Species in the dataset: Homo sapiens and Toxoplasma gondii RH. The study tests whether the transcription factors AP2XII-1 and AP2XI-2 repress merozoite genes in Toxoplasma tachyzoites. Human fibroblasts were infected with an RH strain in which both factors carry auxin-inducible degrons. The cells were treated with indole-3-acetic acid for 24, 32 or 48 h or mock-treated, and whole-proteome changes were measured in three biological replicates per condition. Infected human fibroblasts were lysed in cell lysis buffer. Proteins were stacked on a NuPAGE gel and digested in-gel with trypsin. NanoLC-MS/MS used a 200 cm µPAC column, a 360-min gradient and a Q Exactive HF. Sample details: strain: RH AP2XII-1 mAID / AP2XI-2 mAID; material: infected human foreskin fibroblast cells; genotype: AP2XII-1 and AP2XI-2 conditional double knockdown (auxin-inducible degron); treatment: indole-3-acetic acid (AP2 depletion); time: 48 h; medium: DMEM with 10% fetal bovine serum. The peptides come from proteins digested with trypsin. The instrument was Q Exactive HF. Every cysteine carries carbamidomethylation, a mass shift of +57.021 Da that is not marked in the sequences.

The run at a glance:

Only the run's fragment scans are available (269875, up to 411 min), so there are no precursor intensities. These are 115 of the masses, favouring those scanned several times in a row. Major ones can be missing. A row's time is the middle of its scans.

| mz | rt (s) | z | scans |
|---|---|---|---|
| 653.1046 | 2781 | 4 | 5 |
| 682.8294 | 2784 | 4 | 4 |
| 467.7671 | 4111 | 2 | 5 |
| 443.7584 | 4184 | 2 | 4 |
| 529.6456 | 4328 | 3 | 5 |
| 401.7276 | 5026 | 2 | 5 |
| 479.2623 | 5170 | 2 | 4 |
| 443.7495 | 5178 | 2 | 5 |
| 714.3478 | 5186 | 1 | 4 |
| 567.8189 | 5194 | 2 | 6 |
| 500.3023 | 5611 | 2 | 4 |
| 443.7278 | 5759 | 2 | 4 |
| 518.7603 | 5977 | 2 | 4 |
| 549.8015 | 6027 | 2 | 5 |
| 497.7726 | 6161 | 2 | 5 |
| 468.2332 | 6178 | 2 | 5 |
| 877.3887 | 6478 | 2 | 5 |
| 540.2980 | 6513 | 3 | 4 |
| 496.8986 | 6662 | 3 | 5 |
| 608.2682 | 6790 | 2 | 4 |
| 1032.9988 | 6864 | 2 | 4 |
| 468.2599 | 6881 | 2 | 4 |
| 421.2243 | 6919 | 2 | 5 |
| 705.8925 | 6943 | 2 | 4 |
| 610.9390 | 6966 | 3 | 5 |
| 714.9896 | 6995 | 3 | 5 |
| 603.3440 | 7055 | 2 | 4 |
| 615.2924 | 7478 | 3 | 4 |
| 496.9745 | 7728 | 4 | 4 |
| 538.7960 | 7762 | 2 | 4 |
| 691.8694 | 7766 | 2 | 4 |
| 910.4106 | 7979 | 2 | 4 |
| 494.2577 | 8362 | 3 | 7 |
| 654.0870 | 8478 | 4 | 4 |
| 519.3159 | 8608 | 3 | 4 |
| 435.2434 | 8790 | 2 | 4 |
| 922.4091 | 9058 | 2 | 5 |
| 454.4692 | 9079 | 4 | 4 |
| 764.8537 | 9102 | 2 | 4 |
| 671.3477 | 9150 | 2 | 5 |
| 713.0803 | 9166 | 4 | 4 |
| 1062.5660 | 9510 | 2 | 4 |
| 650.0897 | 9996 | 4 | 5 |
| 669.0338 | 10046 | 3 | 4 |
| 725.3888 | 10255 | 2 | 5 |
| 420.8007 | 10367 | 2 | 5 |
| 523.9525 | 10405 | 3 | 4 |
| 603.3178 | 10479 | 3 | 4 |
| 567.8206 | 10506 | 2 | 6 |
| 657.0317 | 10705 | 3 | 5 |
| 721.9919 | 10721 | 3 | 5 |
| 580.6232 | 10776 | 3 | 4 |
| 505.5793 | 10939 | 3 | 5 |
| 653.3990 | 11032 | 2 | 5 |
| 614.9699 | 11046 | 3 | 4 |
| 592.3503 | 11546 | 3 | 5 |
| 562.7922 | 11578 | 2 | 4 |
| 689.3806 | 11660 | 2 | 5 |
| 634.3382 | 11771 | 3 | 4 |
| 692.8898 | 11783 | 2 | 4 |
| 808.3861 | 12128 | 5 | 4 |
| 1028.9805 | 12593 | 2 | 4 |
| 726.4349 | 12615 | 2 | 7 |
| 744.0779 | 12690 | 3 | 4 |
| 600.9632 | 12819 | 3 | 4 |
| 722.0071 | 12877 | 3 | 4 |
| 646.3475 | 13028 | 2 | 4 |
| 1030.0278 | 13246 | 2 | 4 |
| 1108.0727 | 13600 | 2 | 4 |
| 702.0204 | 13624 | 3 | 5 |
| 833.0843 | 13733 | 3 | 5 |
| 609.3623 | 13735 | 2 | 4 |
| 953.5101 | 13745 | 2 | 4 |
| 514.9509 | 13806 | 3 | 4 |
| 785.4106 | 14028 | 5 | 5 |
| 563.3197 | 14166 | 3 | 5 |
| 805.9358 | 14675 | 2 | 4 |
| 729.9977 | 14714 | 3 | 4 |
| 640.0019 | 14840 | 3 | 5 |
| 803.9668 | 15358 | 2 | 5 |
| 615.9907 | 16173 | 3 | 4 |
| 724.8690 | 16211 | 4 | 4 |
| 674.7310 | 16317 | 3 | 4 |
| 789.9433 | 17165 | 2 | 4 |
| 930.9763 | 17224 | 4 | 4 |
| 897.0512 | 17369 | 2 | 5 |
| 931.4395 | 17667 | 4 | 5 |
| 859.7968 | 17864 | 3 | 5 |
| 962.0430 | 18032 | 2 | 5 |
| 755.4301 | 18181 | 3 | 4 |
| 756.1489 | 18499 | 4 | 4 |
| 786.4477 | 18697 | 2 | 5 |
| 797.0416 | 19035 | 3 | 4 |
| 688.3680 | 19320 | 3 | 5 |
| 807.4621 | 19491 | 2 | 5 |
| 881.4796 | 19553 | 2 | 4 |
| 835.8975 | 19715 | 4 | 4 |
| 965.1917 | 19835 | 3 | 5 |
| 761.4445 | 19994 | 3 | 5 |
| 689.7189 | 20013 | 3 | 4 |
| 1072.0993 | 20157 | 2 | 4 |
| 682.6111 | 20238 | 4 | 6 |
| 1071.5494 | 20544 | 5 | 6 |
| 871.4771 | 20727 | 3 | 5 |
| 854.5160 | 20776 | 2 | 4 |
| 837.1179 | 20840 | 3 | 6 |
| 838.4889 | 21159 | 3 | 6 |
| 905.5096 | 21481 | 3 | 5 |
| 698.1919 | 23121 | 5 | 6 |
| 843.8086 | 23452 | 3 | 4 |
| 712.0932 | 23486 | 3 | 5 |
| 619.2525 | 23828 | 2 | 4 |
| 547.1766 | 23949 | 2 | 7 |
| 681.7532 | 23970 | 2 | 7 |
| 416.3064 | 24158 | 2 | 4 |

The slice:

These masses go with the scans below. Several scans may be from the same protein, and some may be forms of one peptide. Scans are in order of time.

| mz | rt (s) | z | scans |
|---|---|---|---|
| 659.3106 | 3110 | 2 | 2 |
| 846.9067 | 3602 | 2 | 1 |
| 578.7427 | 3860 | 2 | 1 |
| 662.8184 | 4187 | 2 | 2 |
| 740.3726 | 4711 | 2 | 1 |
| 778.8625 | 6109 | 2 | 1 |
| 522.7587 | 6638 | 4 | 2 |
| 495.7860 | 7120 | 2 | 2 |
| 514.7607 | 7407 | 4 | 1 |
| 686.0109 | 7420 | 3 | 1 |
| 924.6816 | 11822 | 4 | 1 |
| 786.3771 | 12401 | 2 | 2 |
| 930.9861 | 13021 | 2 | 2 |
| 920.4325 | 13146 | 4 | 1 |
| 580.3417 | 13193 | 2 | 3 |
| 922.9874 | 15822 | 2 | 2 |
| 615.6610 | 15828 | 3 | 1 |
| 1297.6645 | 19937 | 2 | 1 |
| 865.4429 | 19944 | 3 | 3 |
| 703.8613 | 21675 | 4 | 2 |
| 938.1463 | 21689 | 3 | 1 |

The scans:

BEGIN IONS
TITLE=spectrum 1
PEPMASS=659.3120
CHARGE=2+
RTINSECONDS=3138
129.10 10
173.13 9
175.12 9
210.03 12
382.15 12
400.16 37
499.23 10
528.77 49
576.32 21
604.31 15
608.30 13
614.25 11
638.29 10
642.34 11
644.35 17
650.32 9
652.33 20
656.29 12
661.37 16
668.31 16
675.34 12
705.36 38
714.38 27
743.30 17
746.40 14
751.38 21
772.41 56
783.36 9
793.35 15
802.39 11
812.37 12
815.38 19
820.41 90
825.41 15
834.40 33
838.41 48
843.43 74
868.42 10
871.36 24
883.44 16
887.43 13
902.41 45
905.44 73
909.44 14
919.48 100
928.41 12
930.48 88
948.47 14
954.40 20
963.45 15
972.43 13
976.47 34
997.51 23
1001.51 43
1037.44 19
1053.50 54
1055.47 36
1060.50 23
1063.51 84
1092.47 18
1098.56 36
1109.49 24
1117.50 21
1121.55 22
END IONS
Proposed peptides:
  SISQSFTTM(+15.99)SGR [0.90]
Annotation: 175.12 [y1 +R], 668.31 [y6], 815.38 [y7 +F], 902.41 [y8 +S], 1117.50 [y10 +SQ], 650.32 [b6], 604.31 [y6-64], 751.38 [y7-64], 838.41 [y8-64], 1053.50 [y10-64], 834.40 [b8-18], 173.13 [a2]

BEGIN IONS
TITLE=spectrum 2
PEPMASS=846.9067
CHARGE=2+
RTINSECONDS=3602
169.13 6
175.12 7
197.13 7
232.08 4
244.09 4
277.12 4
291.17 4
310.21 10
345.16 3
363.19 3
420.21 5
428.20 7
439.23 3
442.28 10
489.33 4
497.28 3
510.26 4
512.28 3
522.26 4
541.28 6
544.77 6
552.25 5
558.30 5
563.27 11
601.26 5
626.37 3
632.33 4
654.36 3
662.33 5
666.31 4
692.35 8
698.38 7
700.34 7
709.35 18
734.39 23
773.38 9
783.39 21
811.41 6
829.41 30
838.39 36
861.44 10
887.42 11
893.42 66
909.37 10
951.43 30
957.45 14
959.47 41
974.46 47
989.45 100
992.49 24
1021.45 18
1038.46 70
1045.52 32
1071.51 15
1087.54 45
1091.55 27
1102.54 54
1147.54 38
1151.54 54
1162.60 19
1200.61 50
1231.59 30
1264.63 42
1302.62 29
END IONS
Proposed peptides:
  ACPVLLSNGNM(+15.99)VESGK selected as M+1 [0.99]
Annotation: 291.17 [y3 +SGK], 420.21 [y4 +E], 666.31 [y6 +M(+15.99)V], 951.43 [y9 +NGN], 1038.46 [y10 +S], 1151.54 [y11 +L], 1264.63 [y12 +L], 232.08 [b2 +AC], 428.20 [b4 +PV], 541.28 [b5 +L], 654.36 [b6 +L], 773.38 [y8-64], 887.42 [y9-64], 974.46 [y10-64], 1087.54 [y11-64], 626.37 [a6]

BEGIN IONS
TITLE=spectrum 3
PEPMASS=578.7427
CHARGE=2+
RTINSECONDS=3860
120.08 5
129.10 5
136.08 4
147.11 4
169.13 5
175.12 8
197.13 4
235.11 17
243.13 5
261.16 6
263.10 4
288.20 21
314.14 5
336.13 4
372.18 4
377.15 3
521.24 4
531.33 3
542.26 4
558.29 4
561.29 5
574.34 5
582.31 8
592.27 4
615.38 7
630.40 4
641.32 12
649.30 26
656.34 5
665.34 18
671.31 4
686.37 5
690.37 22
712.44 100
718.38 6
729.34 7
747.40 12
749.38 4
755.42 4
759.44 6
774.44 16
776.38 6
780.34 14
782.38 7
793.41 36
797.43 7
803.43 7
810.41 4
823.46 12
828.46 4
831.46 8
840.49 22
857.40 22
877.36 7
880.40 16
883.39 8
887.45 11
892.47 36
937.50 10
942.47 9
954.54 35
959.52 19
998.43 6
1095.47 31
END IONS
Proposed peptides:
  DFNMGAMENK [0.90]
Annotation: 147.11 [y1 +K], 261.16 [y2 +N], 521.24 [y4 +ME], 592.27 [y5 +A], 649.30 [y6 +G], 780.34 [y7 +M], 263.10 [b2 +DF], 377.15 [b3 +N], 129.10 [y1-18], 372.18 [y3-18], 877.36 [y8-17], 235.11 [a2], 120.08 [F immonium]

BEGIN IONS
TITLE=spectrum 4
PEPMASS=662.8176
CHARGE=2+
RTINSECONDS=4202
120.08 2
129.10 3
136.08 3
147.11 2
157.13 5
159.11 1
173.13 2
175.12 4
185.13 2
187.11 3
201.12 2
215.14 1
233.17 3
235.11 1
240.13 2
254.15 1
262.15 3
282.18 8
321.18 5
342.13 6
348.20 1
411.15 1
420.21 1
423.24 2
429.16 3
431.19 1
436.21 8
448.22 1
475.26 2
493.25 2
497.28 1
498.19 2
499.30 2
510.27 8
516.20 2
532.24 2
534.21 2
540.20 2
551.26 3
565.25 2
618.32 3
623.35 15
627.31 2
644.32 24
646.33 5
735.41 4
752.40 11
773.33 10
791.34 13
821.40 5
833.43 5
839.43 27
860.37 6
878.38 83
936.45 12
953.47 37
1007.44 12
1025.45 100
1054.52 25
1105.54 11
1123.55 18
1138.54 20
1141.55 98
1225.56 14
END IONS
Proposed peptides:
  VSIFSEPEDSSK [0.99]
Annotation: 147.11 [y1 +K], 321.18 [y3 +SS], 565.25 [y5 +ED], 791.34 [y7 +EP], 878.38 [y8 +S], 1025.45 [y9 +F], 1225.56 [y11 +SI], 187.11 [b2 +VS], 129.10 [y1-18], 773.33 [y7-18], 860.37 [y8-18], 1007.44 [y9-18], 282.18 [b3-18], 159.11 [a2], 173.13 [internal-SI-28], 201.12 [internal-SI], 342.13 [internal-PED], 429.16 [internal-PEDS], 120.08 [F immonium]
Likely also present: AISTNSELSTFR/2 at m/z 663.34, with 175.12 [y1], 185.13 [b2], 423.24 [y3], 510.27 [y4], 623.35 [y5], 752.40 [y6], 839.43 [y7], 953.47 [y8], 1054.52 [y9], 1141.55 [y10]

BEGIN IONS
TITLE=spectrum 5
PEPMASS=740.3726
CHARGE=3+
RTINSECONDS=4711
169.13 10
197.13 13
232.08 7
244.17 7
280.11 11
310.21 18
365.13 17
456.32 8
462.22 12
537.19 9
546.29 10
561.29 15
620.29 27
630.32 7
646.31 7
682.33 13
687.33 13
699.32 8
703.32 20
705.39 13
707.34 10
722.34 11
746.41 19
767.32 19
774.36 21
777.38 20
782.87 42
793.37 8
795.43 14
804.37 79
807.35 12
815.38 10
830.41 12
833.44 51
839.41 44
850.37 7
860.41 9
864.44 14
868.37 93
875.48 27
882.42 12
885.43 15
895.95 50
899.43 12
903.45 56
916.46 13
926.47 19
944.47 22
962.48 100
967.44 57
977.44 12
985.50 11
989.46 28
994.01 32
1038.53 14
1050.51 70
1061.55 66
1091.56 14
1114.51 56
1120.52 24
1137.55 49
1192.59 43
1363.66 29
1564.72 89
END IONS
Proposed peptides:
  ACPVLLSNGNMVESGKVEGEK selected as M+1 [0.99]
Annotation: 462.22 [y4], 561.29 [y5 +V], 746.41 [y7 +GK], 833.44 [y8 +S], 962.48 [y9 +E], 1061.55 [y10 +V], 1192.59 [y11 +M], 1363.66 [y13 +GN], 682.33 [y13^2+], 1564.72 [y15 +SN], 782.87 [y15^2+], 839.41 [y16^2+ +L], 895.95 [y17^2+ +L], 994.01 [y19^2+ +PV], 232.08 [b2 +AC], 944.47 [y9-18], 774.36 [y15-17^2+], 830.41 [y16-18^2+], 985.50 [y19-17^2+], 169.13 [internal-PV-28], 197.13 [internal-PV], 310.21 [internal-PVL]

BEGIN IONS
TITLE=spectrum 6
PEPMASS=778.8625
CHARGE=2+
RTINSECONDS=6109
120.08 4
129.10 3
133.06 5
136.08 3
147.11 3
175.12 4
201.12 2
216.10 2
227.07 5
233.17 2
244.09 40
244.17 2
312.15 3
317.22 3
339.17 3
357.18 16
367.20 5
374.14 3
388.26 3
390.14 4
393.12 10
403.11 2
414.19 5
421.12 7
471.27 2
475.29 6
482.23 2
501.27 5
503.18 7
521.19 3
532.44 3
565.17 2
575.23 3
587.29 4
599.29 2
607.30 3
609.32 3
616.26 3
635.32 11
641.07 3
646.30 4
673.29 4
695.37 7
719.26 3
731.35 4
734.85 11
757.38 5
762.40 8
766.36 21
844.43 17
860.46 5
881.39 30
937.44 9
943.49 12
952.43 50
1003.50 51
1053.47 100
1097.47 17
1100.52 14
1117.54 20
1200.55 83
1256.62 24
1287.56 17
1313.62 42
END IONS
Proposed peptides:
  DQLFTADMCSAAVK [0.99]
Annotation: 147.11 [y1 +K], 317.22 [y3 +AV], 388.26 [y4 +A], 475.29 [y5 +S], 635.32 [y6 +C], 766.36 [y7 +M], 881.39 [y8 +D], 952.43 [y9 +A], 1053.47 [y10 +T], 1200.55 [y11 +F], 1313.62 [y12 +L], 244.09 [b2 +DQ], 357.18 [b3 +L], 129.10 [y1-18], 227.07 [b2-17], 339.17 [b3-18], 216.10 [a2], 390.14 [internal-CSAA], 120.08 [F immonium]

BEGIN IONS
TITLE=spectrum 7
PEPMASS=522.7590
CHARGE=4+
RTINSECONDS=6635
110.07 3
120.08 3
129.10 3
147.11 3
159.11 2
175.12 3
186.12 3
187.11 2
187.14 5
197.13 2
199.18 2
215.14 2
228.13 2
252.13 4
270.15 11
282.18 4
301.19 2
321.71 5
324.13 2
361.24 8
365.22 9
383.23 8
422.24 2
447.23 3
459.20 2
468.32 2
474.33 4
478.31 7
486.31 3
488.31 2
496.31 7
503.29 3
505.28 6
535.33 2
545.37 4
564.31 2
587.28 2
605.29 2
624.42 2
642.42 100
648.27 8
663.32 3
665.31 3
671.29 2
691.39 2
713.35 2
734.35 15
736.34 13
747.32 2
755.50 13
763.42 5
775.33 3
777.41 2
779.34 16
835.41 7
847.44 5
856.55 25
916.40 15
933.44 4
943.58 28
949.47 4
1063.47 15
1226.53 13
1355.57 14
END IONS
Proposed peptides:
  ILNVVGHEYFHNW(+31.99)TGNR [0.90]
Annotation: 175.12 [y1 +R], 447.23 [y4 +TGN], 665.31 [y5 +W(+31.99)], 779.34 [y6 +N], 916.40 [y7 +H], 1063.47 [y8 +F], 1226.53 [y9 +Y], 1355.57 [y10 +E], 775.33 [y12^2+ +GH], 648.27 [y5-17], 199.18 [a2], 324.13 [internal-GHE], 110.07 [H immonium], 120.08 [F immonium]

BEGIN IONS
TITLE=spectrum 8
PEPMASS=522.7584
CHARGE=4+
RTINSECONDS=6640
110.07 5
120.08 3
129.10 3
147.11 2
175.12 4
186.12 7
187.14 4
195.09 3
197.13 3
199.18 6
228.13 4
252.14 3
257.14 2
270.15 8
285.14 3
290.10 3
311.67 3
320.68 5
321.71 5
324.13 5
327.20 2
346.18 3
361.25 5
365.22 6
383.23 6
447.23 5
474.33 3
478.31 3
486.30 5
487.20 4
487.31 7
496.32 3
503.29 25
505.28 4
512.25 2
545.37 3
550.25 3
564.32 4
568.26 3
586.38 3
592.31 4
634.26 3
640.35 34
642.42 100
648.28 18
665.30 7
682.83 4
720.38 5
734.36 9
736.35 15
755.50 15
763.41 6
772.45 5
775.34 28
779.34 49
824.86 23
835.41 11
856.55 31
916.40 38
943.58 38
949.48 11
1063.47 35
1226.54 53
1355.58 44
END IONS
The same precursor as scan 7 and at about the same time. The peaks in common include that scan's y4, y5, y6, y7, y8, y9, y10 and y12^2+.
Proposed peptides:
  ILNVVGHEYFHNW(+31.99)TGNR [0.90]
Annotation: 175.12 [y1 +R], 346.18 [y3 +GN], 447.23 [y4 +T], 665.30 [y5 +W(+31.99)], 779.34 [y6 +N], 916.40 [y7 +H], 1063.47 [y8 +F], 1226.54 [y9 +Y], 1355.58 [y10 +E], 775.34 [y12^2+ +GH], 824.86 [y13^2+ +V], 550.25 [y13^3+], 648.28 [y5-17], 199.18 [a2], 195.09 [internal-GH], 228.13 [internal-LN], 257.14 [internal-FH-28], 285.14 [internal-FH], 324.13 [internal-GHE], 327.20 [internal-LNV], 487.20 [internal-GHEY], 110.07 [H immonium], 120.08 [F immonium]

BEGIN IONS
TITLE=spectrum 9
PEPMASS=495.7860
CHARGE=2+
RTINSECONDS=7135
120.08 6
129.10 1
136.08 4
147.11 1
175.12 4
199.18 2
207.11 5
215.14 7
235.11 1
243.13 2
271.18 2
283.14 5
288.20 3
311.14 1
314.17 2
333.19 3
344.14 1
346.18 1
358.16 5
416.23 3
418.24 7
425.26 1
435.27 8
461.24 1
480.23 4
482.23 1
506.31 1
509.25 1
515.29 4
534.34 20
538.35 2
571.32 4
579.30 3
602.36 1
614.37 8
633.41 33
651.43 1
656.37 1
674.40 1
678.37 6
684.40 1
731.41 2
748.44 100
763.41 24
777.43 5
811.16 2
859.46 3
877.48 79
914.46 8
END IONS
Proposed peptides:
  IEDVVFLR [0.99]
Annotation: 175.12 [y1 +R], 288.20 [y2 +L], 435.27 [y3 +F], 534.34 [y4 +V], 633.41 [y5 +V], 748.44 [y6 +D], 877.48 [y7 +E], 243.13 [b2 +IE], 358.16 [b3 +D], 271.18 [y2-17], 418.24 [y3-17], 731.41 [y6-17], 859.46 [y7-18], 215.14 [a2], 314.17 [internal-DVV], 344.14 [internal-EDV], 461.24 [internal-DVVF], 120.08 [F immonium]

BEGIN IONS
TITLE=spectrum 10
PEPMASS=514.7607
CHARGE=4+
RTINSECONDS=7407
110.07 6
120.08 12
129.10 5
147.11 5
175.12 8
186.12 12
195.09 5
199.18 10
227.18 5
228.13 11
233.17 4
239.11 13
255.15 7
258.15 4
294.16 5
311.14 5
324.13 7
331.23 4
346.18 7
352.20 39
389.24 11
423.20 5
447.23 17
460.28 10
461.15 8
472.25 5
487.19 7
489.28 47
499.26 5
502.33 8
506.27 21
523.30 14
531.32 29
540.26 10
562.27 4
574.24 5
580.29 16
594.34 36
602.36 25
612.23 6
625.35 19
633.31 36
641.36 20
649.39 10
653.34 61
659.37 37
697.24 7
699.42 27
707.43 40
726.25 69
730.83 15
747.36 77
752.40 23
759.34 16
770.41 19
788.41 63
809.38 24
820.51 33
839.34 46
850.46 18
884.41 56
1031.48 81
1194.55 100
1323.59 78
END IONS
Relative to scan 8, the neutral mass is about 31.99 Da lighter. Shared peaks include that scan's y1, y3 and y4. Shifted by that mass: that scan's y5 to 633.31, y6 to 747.36, y7 to 884.41, y8 to 1031.48, y9 to 1194.55.
Proposed peptides:
  ILNVVGHEYFHNWTGNR [0.99]
Annotation: 175.12 [y1 +R], 346.18 [y3 +GN], 447.23 [y4 +T], 633.31 [y5 +W], 747.36 [y6 +N], 884.41 [y7 +H], 1031.48 [y8 +F], 1194.55 [y9 +Y], 1323.59 [y10 +E], 730.83 [y11^2+ +H], 759.34 [y12^2+ +G], 227.18 [b2 +IL], 199.18 [a2], 294.16 [internal-VGH], 324.13 [internal-GHE], 487.19 [internal-GHEY], 110.07 [H immonium], 120.08 [F immonium]
Likely also present: THLPGFVEQAEALK/3 at m/z 513.94, with 147.11 [y1], 239.11 [b2], 331.23 [y3], 352.20 [b3], 460.28 [y4], 506.27 [b5], 531.32 [y5], 653.34 [b6], 659.37 [y6], 788.41 [y7]

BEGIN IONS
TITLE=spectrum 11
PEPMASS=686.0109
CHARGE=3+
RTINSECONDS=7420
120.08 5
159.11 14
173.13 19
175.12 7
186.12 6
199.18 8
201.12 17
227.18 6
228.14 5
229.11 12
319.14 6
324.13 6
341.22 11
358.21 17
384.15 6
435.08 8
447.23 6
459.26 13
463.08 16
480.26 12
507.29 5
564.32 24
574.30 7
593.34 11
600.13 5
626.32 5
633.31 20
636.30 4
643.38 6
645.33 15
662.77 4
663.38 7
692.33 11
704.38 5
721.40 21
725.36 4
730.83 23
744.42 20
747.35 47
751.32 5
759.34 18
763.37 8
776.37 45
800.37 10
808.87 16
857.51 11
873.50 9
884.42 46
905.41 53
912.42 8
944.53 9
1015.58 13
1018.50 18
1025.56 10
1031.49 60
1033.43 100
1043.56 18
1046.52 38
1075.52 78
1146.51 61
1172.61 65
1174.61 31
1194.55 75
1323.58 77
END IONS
Same neutral mass as scan 10, at another charge and at about the same time. Shared peaks include that scan's y5, y6, y7, y8, y9, y10, y11^2+ and y12^2+.
Proposed peptides:
  ILNVVGHEYFHNWTGNR [0.99]
Annotation: 175.12 [y1 +R], 447.23 [y4 +TGN], 633.31 [y5 +W], 747.35 [y6 +N], 884.42 [y7 +H], 1031.49 [y8 +F], 1194.55 [y9 +Y], 1323.58 [y10 +E], 730.83 [y11^2+ +H], 759.34 [y12^2+ +G], 808.87 [y13^2+ +V], 227.18 [b2 +IL], 341.22 [b3 +N], 1172.61 [b10], 800.37 [y13-17^2+], 199.18 [a2], 324.13 [internal-GHE], 120.08 [F immonium]

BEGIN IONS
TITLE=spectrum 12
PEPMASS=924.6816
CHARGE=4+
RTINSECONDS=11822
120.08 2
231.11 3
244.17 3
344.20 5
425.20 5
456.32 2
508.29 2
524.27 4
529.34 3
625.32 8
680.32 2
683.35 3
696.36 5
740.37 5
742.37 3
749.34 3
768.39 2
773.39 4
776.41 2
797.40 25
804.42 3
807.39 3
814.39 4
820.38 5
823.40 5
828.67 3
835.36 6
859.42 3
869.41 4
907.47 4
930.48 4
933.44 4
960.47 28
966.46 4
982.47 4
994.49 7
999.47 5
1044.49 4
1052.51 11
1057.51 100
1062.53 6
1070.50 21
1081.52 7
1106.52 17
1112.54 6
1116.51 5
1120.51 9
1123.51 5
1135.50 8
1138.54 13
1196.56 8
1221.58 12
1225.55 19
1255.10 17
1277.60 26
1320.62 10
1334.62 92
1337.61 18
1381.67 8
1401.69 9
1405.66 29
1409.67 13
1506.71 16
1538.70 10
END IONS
Proposed peptides:
  QFAEDSGPMAHPIRPETYIAM(+15.99)DNFYTATVYDK selected as M+1 [0.60]
  QFAEDSGPM(+15.99)AHPIRPETYIAMDNFYTATVYDK selected as M+1 [0.25]
The doubt is over which residue is modified.
Annotation (first sequence): 425.20 [y3 +YDK], 524.27 [y4 +V], 625.32 [y5 +T], 696.36 [y6 +A], 797.40 [y7 +T], 960.47 [y8 +Y], 1221.58 [y10 +NF], 1106.52 [b20^2+], 120.08 [F immonium]

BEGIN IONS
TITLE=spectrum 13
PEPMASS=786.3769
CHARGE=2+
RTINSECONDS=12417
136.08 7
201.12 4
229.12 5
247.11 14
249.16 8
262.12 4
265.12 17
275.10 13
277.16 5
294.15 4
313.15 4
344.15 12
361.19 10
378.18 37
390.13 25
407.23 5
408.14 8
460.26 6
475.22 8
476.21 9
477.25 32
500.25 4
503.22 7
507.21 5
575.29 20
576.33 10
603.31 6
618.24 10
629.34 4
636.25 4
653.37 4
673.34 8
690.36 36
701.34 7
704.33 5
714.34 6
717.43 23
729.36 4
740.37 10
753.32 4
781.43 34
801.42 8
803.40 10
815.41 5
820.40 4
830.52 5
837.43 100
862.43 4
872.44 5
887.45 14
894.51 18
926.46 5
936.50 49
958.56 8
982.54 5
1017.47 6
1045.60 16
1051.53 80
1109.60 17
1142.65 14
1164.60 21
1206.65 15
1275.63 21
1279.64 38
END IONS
Proposed peptides:
  EYDLDVFNVVCAK [0.99]
Annotation: 378.18 [y3 +CAK], 477.25 [y4 +V], 690.36 [y6 +NV], 837.43 [y7 +F], 936.50 [y8 +V], 1051.53 [y9 +D], 1164.60 [y10 +L], 1279.64 [y11 +D], 408.14 [b3 +EYD], 636.25 [b5 +LD], 201.12 [y2-17], 820.40 [y7-17], 275.10 [b2-18], 390.13 [b3-18], 503.22 [b4-18], 618.24 [b5-18], 265.12 [a2], 229.12 [internal-DL], 262.12 [internal-FN], 344.15 [internal-DLD], 361.19 [internal-VFN], 460.26 [internal-VFNV], 476.21 [internal-DVFN], 507.21 [internal-YDLD], 136.08 [Y immonium]

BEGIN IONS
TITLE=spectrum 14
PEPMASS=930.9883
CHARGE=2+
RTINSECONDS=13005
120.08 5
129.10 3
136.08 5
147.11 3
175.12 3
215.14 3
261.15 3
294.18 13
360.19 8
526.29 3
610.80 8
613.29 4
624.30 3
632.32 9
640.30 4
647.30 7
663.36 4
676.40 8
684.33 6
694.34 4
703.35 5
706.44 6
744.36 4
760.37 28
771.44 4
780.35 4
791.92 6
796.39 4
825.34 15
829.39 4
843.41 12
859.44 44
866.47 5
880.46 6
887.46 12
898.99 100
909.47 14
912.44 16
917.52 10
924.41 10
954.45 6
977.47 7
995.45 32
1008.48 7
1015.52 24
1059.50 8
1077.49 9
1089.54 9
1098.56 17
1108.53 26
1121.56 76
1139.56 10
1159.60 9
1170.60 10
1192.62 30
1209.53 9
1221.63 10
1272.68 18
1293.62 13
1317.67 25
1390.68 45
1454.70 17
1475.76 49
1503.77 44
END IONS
Proposed peptides:
  ITYFLDRPDVM(+15.99)SLFK [0.95]
Annotation: 147.11 [y1 +K], 294.18 [y2 +F], 215.14 [b2 +IT], 909.47 [b7], 1121.56 [b9 +PD], 684.33 [b11^2+ +VM(+15.99)], 1454.70 [b12 +S], 129.10 [y1-18], 624.30 [y5-17], 676.40 [y6-64], 360.19 [b3-18], 898.99 [precursor-64^2+], 120.08 [F immonium], 136.08 [Y immonium]

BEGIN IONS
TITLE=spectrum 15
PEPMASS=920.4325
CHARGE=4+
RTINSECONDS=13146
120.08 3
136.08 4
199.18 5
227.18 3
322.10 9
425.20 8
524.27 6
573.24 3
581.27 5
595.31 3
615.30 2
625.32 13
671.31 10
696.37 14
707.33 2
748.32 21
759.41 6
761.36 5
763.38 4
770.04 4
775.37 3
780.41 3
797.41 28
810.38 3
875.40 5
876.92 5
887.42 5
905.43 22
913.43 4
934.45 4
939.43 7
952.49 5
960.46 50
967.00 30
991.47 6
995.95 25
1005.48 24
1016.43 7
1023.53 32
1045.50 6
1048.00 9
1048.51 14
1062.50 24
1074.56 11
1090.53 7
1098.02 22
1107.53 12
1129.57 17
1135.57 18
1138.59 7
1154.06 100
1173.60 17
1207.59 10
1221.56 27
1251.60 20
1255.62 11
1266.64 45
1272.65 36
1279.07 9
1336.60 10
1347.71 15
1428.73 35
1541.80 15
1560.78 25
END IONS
Proposed peptides:
  QFAEDSGPMAHPIRPETYIAMDNFYTATVYDK [0.90]
Annotation: 425.20 [y3 +YDK], 524.27 [y4 +V], 625.32 [y5 +T], 696.37 [y6 +A], 797.41 [y7 +T], 960.46 [y8 +Y], 1107.53 [y9 +F], 1221.56 [y10 +N], 1336.60 [y11 +D], 1090.53 [y9-17], 573.24 [b5-18], 1016.43 [b10-18], 1005.48 [b18-18^2+], 1062.50 [b19-17^2+], 1098.02 [b20-17^2+], 120.08 [F immonium], 136.08 [Y immonium]

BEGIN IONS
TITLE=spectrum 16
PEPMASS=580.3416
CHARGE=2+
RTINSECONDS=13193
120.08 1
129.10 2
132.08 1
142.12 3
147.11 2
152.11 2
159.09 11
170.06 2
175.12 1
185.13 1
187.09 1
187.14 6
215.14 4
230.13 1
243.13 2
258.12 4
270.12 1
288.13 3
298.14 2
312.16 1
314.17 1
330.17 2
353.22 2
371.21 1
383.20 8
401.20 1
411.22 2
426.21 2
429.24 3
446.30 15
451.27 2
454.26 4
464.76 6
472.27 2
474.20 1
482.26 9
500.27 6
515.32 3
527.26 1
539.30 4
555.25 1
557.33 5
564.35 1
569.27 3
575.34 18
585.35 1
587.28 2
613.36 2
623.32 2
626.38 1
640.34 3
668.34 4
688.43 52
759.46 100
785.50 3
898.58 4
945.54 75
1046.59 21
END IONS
Proposed peptides:
  LTWALESVLK [0.99]
Annotation: 147.11 [y1 +K], 446.30 [y4 +SVL], 575.34 [y5 +E], 688.43 [y6 +L], 759.46 [y7 +A], 945.54 [y8 +W], 1046.59 [y9 +T], 215.14 [b2 +LT], 129.10 [y1-18], 557.33 [y5-18], 464.76 [y8-17^2+], 187.14 [a2], 185.13 [internal-AL], 230.13 [internal-WA-28], 243.13 [internal-LE], 258.12 [internal-WA], 270.12 [internal-TW-18], 288.13 [internal-TW], 312.16 [internal-LES-18], 314.17 [internal-ALE], 330.17 [internal-LES], 371.21 [internal-WAL], 401.20 [internal-ALES], 429.24 [internal-LESV], 159.09 [W immonium]

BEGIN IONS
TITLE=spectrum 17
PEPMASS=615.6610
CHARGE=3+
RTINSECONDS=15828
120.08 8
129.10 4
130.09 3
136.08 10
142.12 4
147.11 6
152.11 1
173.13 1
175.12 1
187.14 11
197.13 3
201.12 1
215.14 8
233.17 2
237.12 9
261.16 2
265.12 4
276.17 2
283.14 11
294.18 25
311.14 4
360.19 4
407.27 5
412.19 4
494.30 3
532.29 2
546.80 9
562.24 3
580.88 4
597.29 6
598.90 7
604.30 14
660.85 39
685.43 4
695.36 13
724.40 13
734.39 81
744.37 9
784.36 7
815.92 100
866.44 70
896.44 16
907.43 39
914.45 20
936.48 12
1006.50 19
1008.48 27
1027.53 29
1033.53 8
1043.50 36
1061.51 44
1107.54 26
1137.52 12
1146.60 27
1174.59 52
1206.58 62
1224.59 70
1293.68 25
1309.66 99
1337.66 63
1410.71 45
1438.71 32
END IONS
Compared with scan 14, the neutral mass is about 16.00 Da lighter. Shared peaks include that scan's b2, y1 and y2. Shifted by that mass: scan 14's b12 to 1438.71.
Proposed peptides:
  ITYFLDRPDVMSLFK [0.99]
Annotation: 147.11 [y1 +K], 294.18 [y2 +F], 407.27 [y3 +L], 494.30 [y4 +S], 724.40 [y6 +VM], 936.48 [y8 +PD], 546.80 [y9^2+ +R], 604.30 [y10^2+ +D], 660.85 [y11^2+ +L], 734.39 [y12^2+ +F], 815.92 [y13^2+ +Y], 866.44 [y14^2+ +T], 215.14 [b2 +IT], 1438.71 [b12], 129.10 [y1-18], 130.09 [y1-17], 276.17 [y2-18], 197.13 [b2-18], 360.19 [b3-18], 187.14 [a2], 1410.71 [a12], 412.19 [internal-TYF], 532.29 [internal-FLDR], 120.08 [F immonium], 136.08 [Y immonium]

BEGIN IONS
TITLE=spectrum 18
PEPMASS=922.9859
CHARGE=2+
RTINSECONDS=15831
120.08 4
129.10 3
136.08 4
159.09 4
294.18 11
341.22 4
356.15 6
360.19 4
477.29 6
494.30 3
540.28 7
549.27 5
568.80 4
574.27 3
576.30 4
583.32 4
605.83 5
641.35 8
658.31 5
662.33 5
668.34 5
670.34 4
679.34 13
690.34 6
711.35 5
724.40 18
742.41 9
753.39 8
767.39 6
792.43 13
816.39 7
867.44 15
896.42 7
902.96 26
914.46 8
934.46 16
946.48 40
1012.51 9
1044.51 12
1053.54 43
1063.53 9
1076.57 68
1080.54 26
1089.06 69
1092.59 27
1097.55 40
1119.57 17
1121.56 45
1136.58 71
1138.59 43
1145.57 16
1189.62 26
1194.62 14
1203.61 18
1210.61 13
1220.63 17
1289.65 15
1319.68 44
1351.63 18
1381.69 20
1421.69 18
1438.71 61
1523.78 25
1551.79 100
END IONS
The same neutral mass as scan 17, in a different charge state and at about the same time. Shared peaks include that scan's b12, y2, y4 and y6.
Proposed peptides:
  ITYFLDRPDVMSLFK [0.90]
Annotation: 294.18 [y2 +FK], 494.30 [y4 +SL], 724.40 [y6 +VM], 1092.59 [y9 +RPD], 753.39 [b6], 1121.56 [b9 +RPD], 1220.63 [b10 +V], 1438.71 [b12 +MS], 1551.79 [b13 +L], 129.10 [y1-18], 360.19 [b3-18], 1203.61 [b10-17], 1421.69 [b12-17], 767.39 [b13-18^2+], 120.08 [F immonium], 136.08 [Y immonium]

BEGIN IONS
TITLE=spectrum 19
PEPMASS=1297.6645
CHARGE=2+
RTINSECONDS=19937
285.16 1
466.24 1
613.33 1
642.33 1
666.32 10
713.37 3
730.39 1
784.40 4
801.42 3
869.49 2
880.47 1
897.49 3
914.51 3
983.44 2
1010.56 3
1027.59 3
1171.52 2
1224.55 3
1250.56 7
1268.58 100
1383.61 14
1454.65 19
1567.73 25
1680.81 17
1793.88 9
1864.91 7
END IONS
Proposed peptides:
  GLNIFNAALLLADPSTTTDAEYQR [0.99]
Annotation: 466.24 [y3 +YQR], 666.32 [y5 +AE], 983.44 [y8 +TTD], 1171.52 [y10 +ST], 1268.58 [y11 +P], 1383.61 [y12 +D], 1454.65 [y13 +A], 1567.73 [y14 +L], 1680.81 [y15 +L], 1793.88 [y16 +L], 1864.91 [y17 +A], 285.16 [b3 +GLN], 730.39 [b7], 801.42 [b8 +A], 914.51 [b9 +L], 1027.59 [b10 +L], 1250.56 [y11-18], 642.33 [b6-17], 713.37 [b7-17], 784.40 [b8-17], 897.49 [b9-17], 1010.56 [b10-17]

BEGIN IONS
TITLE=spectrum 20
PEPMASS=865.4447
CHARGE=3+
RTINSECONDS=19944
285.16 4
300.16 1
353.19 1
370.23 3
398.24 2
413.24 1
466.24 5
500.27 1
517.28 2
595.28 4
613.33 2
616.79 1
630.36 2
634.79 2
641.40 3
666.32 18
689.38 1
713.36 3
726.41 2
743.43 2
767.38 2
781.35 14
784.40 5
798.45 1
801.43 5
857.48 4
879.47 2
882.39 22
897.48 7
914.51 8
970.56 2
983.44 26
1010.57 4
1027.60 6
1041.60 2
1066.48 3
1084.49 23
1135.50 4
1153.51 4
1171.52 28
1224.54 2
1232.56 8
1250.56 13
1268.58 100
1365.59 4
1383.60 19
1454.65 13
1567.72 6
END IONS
Same neutral mass as scan 19, in a different charge state and at about the same time. Recurring here: that scan's y3, y5, y8, y10, y11, y12, y13 and y14.
Proposed peptides:
  GLNIFNAALLLADPSTTTDAEYQR [0.99]
Annotation: 466.24 [y3 +YQR], 595.28 [y4 +E], 666.32 [y5 +A], 781.35 [y6 +D], 882.39 [y7 +T], 983.44 [y8 +T], 1084.49 [y9 +T], 1171.52 [y10 +S], 1268.58 [y11 +P], 634.79 [y11^2+], 1383.60 [y12 +D], 1454.65 [y13 +A], 1567.72 [y14 +L], 285.16 [b3 +GLN], 398.24 [b4 +I], 801.43 [b8], 914.51 [b9 +L], 1027.60 [b10 +L], 1066.48 [y9-18], 1153.51 [y10-18], 1250.56 [y11-18], 1365.59 [y12-18], 713.36 [b7-17], 784.40 [b8-17], 897.48 [b9-17], 1010.57 [b10-17], 300.16 [internal-LAD], 413.24 [internal-LLAD]

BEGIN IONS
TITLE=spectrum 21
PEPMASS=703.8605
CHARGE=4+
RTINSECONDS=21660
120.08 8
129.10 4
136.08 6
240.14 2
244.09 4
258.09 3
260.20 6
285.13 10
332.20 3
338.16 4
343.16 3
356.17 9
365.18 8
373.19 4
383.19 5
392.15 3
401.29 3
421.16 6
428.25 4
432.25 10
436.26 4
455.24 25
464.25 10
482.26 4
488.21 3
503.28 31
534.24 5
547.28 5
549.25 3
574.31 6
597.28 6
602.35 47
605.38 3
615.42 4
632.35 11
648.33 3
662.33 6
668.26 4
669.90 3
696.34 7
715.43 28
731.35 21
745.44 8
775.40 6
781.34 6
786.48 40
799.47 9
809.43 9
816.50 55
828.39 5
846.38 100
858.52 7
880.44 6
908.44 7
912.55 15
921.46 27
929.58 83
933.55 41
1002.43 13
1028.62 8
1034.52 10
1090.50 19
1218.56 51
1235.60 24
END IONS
Proposed peptides:
  HFAVFEDPFQKPCYLFALVAGDLK [0.99]
Annotation: 260.20 [y2 +LK], 432.25 [y4 +GD], 503.28 [y5 +A], 602.35 [y6 +V], 715.43 [y7 +L], 786.48 [y8 +A], 933.55 [y9 +F], 285.13 [b2 +HF], 356.17 [b3 +A], 455.24 [b4 +V], 731.35 [b6 +FE], 846.38 [b7 +D], 1090.50 [b9 +PF], 1218.56 [b10 +Q], 129.10 [y1-18], 1028.62 [y10-18], 338.16 [b3-18], 244.09 [internal-AGD], 258.09 [internal-PC], 332.20 [internal-LFA], 343.16 [internal-VAGD], 373.19 [internal-PFQ], 392.15 [internal-FED], 421.16 [internal-PCY], 488.21 [internal-DPFQ], 534.24 [internal-PCYL], 549.25 [internal-KPCY], 120.08 [F immonium], 136.08 [Y immonium]

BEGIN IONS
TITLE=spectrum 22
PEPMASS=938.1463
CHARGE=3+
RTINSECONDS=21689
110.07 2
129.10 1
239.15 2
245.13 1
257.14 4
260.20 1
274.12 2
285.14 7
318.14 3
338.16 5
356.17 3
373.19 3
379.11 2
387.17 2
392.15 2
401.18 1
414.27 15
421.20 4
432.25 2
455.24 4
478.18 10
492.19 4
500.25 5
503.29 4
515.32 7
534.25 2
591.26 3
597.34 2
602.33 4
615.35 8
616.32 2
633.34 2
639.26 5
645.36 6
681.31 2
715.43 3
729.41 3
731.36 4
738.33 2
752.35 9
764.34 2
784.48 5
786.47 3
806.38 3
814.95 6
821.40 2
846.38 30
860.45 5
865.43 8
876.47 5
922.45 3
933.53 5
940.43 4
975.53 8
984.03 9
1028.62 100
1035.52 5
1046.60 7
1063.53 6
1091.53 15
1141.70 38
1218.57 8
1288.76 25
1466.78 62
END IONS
Same neutral mass as scan 21, at another charge and at about the same time. Shared peaks include that scan's b6, b7, b10, y2, y4, y5, y7 and y8.
Proposed peptides:
  HFAVFEDPFQKPCYLFALVAGDLK [0.99]
Annotation: 260.20 [y2 +LK], 432.25 [y4 +GD], 503.29 [y5 +A], 715.43 [y7 +LV], 786.47 [y8 +A], 1466.78 [y13], 984.03 [y17^2+], 285.14 [b2 +HF], 356.17 [b3 +A], 455.24 [b4 +V], 731.36 [b6 +FE], 846.38 [b7 +D], 1218.57 [b10 +PFQ], 129.10 [y1-18], 1028.62 [y10-18], 338.16 [b3-18], 257.14 [a2], 245.13 [internal-PF], 373.19 [internal-PFQ], 392.15 [internal-FED], 681.31 [internal-PCYLF], 752.35 [internal-PCYLFA], 110.07 [H immonium]

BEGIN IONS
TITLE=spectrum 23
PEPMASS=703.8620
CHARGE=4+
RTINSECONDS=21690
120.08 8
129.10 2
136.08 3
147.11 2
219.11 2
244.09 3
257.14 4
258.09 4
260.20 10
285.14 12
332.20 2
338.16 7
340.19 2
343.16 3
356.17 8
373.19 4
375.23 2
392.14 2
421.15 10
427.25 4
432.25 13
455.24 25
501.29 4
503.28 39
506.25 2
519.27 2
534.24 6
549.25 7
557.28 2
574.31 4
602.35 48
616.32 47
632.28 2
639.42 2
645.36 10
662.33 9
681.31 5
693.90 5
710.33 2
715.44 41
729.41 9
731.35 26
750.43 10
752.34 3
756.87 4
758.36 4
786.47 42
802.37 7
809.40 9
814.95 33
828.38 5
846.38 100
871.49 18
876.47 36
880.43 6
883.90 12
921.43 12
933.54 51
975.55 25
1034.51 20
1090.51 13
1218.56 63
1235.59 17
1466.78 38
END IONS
Same neutral mass as scan 22, in a different charge state and at about the same time. Recurring here: that scan's b7, b10, y2, y4, y5, y7, y8 and y13.
Proposed peptides:
  HFAVFEDPFQKPCYLFALVAGDLK [0.99]
Annotation: 147.11 [y1 +K], 260.20 [y2 +L], 375.23 [y3 +D], 432.25 [y4 +G], 503.28 [y5 +A], 602.35 [y6 +V], 715.44 [y7 +L], 786.47 [y8 +A], 933.54 [y9 +F], 1466.78 [y13], 285.14 [b2 +HF], 356.17 [b3 +A], 455.24 [b4 +V], 731.35 [b6 +FE], 846.38 [b7 +D], 1090.51 [b9 +PF], 1218.56 [b10 +Q], 802.37 [b13^2+ +KPC], 883.90 [b14^2+ +Y], 129.10 [y1-18], 338.16 [b3-18], 828.38 [b7-18], 257.14 [a2], 427.25 [a4], 219.11 [internal-FA], 244.09 [internal-AGD], 258.09 [internal-PC], 332.20 [internal-LFA], 343.16 [internal-VAGD], 373.19 [internal-PFQ], 392.14 [internal-FED], 421.15 [internal-PCY], 501.29 [internal-PFQK], 534.24 [internal-PCYL], 549.25 [internal-KPCY], 681.31 [internal-PCYLF], 752.34 [internal-PCYLFA], 120.08 [F immonium], 136.08 [Y immonium]

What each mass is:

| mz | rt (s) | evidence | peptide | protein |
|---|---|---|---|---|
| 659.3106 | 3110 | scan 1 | SISQSFTTM(+15.99)SGR | Putative aminopeptidase N (A0A7J6K0L4) |
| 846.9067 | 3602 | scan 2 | ACPVLLSNGNM(+15.99)VESGK selected as M+1 | Putative aminopeptidase N (A0A7J6K0L4) |
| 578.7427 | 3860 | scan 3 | DFNMGAMENK | Putative aminopeptidase N (A0A7J6K0L4) |
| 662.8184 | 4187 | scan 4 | VSIFSEPEDSSK | Putative aminopeptidase N (A0A7J6K0L4) |
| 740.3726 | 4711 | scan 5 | ACPVLLSNGNMVESGKVEGEK selected as M+1 | Putative aminopeptidase N (A0A7J6K0L4) |
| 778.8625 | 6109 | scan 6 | DQLFTADMCSAAVK | Putative aminopeptidase N (A0A7J6K0L4) |
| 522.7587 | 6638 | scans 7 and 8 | ILNVVGHEYFHNW(+31.99)TGNR | Putative aminopeptidase N (A0A7J6K0L4) |
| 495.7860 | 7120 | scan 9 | IEDVVFLR | Putative aminopeptidase N (A0A7J6K0L4) |
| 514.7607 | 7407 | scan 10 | ILNVVGHEYFHNWTGNR | Putative aminopeptidase N (A0A7J6K0L4) |
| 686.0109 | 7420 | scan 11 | ILNVVGHEYFHNWTGNR | Putative aminopeptidase N (A0A7J6K0L4) |
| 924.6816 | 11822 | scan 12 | QFAEDSGPMAHPIRPETYIAM(+15.99)DNFYTATVYDK selected as M+1 (site uncertain) | Putative aminopeptidase N (A0A7J6K0L4) |
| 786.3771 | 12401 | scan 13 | EYDLDVFNVVCAK | Putative aminopeptidase N (A0A7J6K0L4) |
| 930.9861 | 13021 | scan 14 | ITYFLDRPDVM(+15.99)SLFK | Putative aminopeptidase N (A0A7J6K0L4) |
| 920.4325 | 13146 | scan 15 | QFAEDSGPMAHPIRPETYIAMDNFYTATVYDK | Putative aminopeptidase N (A0A7J6K0L4) |
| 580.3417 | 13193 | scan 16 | LTWALESVLK | Putative aminopeptidase N (A0A7J6K0L4) |
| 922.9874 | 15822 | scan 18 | ITYFLDRPDVMSLFK | Putative aminopeptidase N (A0A7J6K0L4) |
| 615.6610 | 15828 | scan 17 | ITYFLDRPDVMSLFK | Putative aminopeptidase N (A0A7J6K0L4) |
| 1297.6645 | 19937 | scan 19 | GLNIFNAALLLADPSTTTDAEYQR | Putative aminopeptidase N (A0A7J6K0L4) |
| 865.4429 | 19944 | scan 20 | GLNIFNAALLLADPSTTTDAEYQR | Putative aminopeptidase N (A0A7J6K0L4) |
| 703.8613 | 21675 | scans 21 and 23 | HFAVFEDPFQKPCYLFALVAGDLK | Putative aminopeptidase N (A0A7J6K0L4) |
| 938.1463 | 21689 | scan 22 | HFAVFEDPFQKPCYLFALVAGDLK | Putative aminopeptidase N (A0A7J6K0L4) |

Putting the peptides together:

- Scans 1, 2, 3, 4, 5, 6, 7, 8, 9, 10, 11, 12, 13, 14, 15, 16, 17, 18, 19, 20, 21, 22 and 23: 14 peptides of Putative aminopeptidase N (TGRH88_044150, A0A7J6K0L4, Toxoplasma gondii). These scans cover residues 664-678, 687-707, 710-745, 749-770, 782-845, 865-878, 880-887 and 890-921 of its 1419 residues.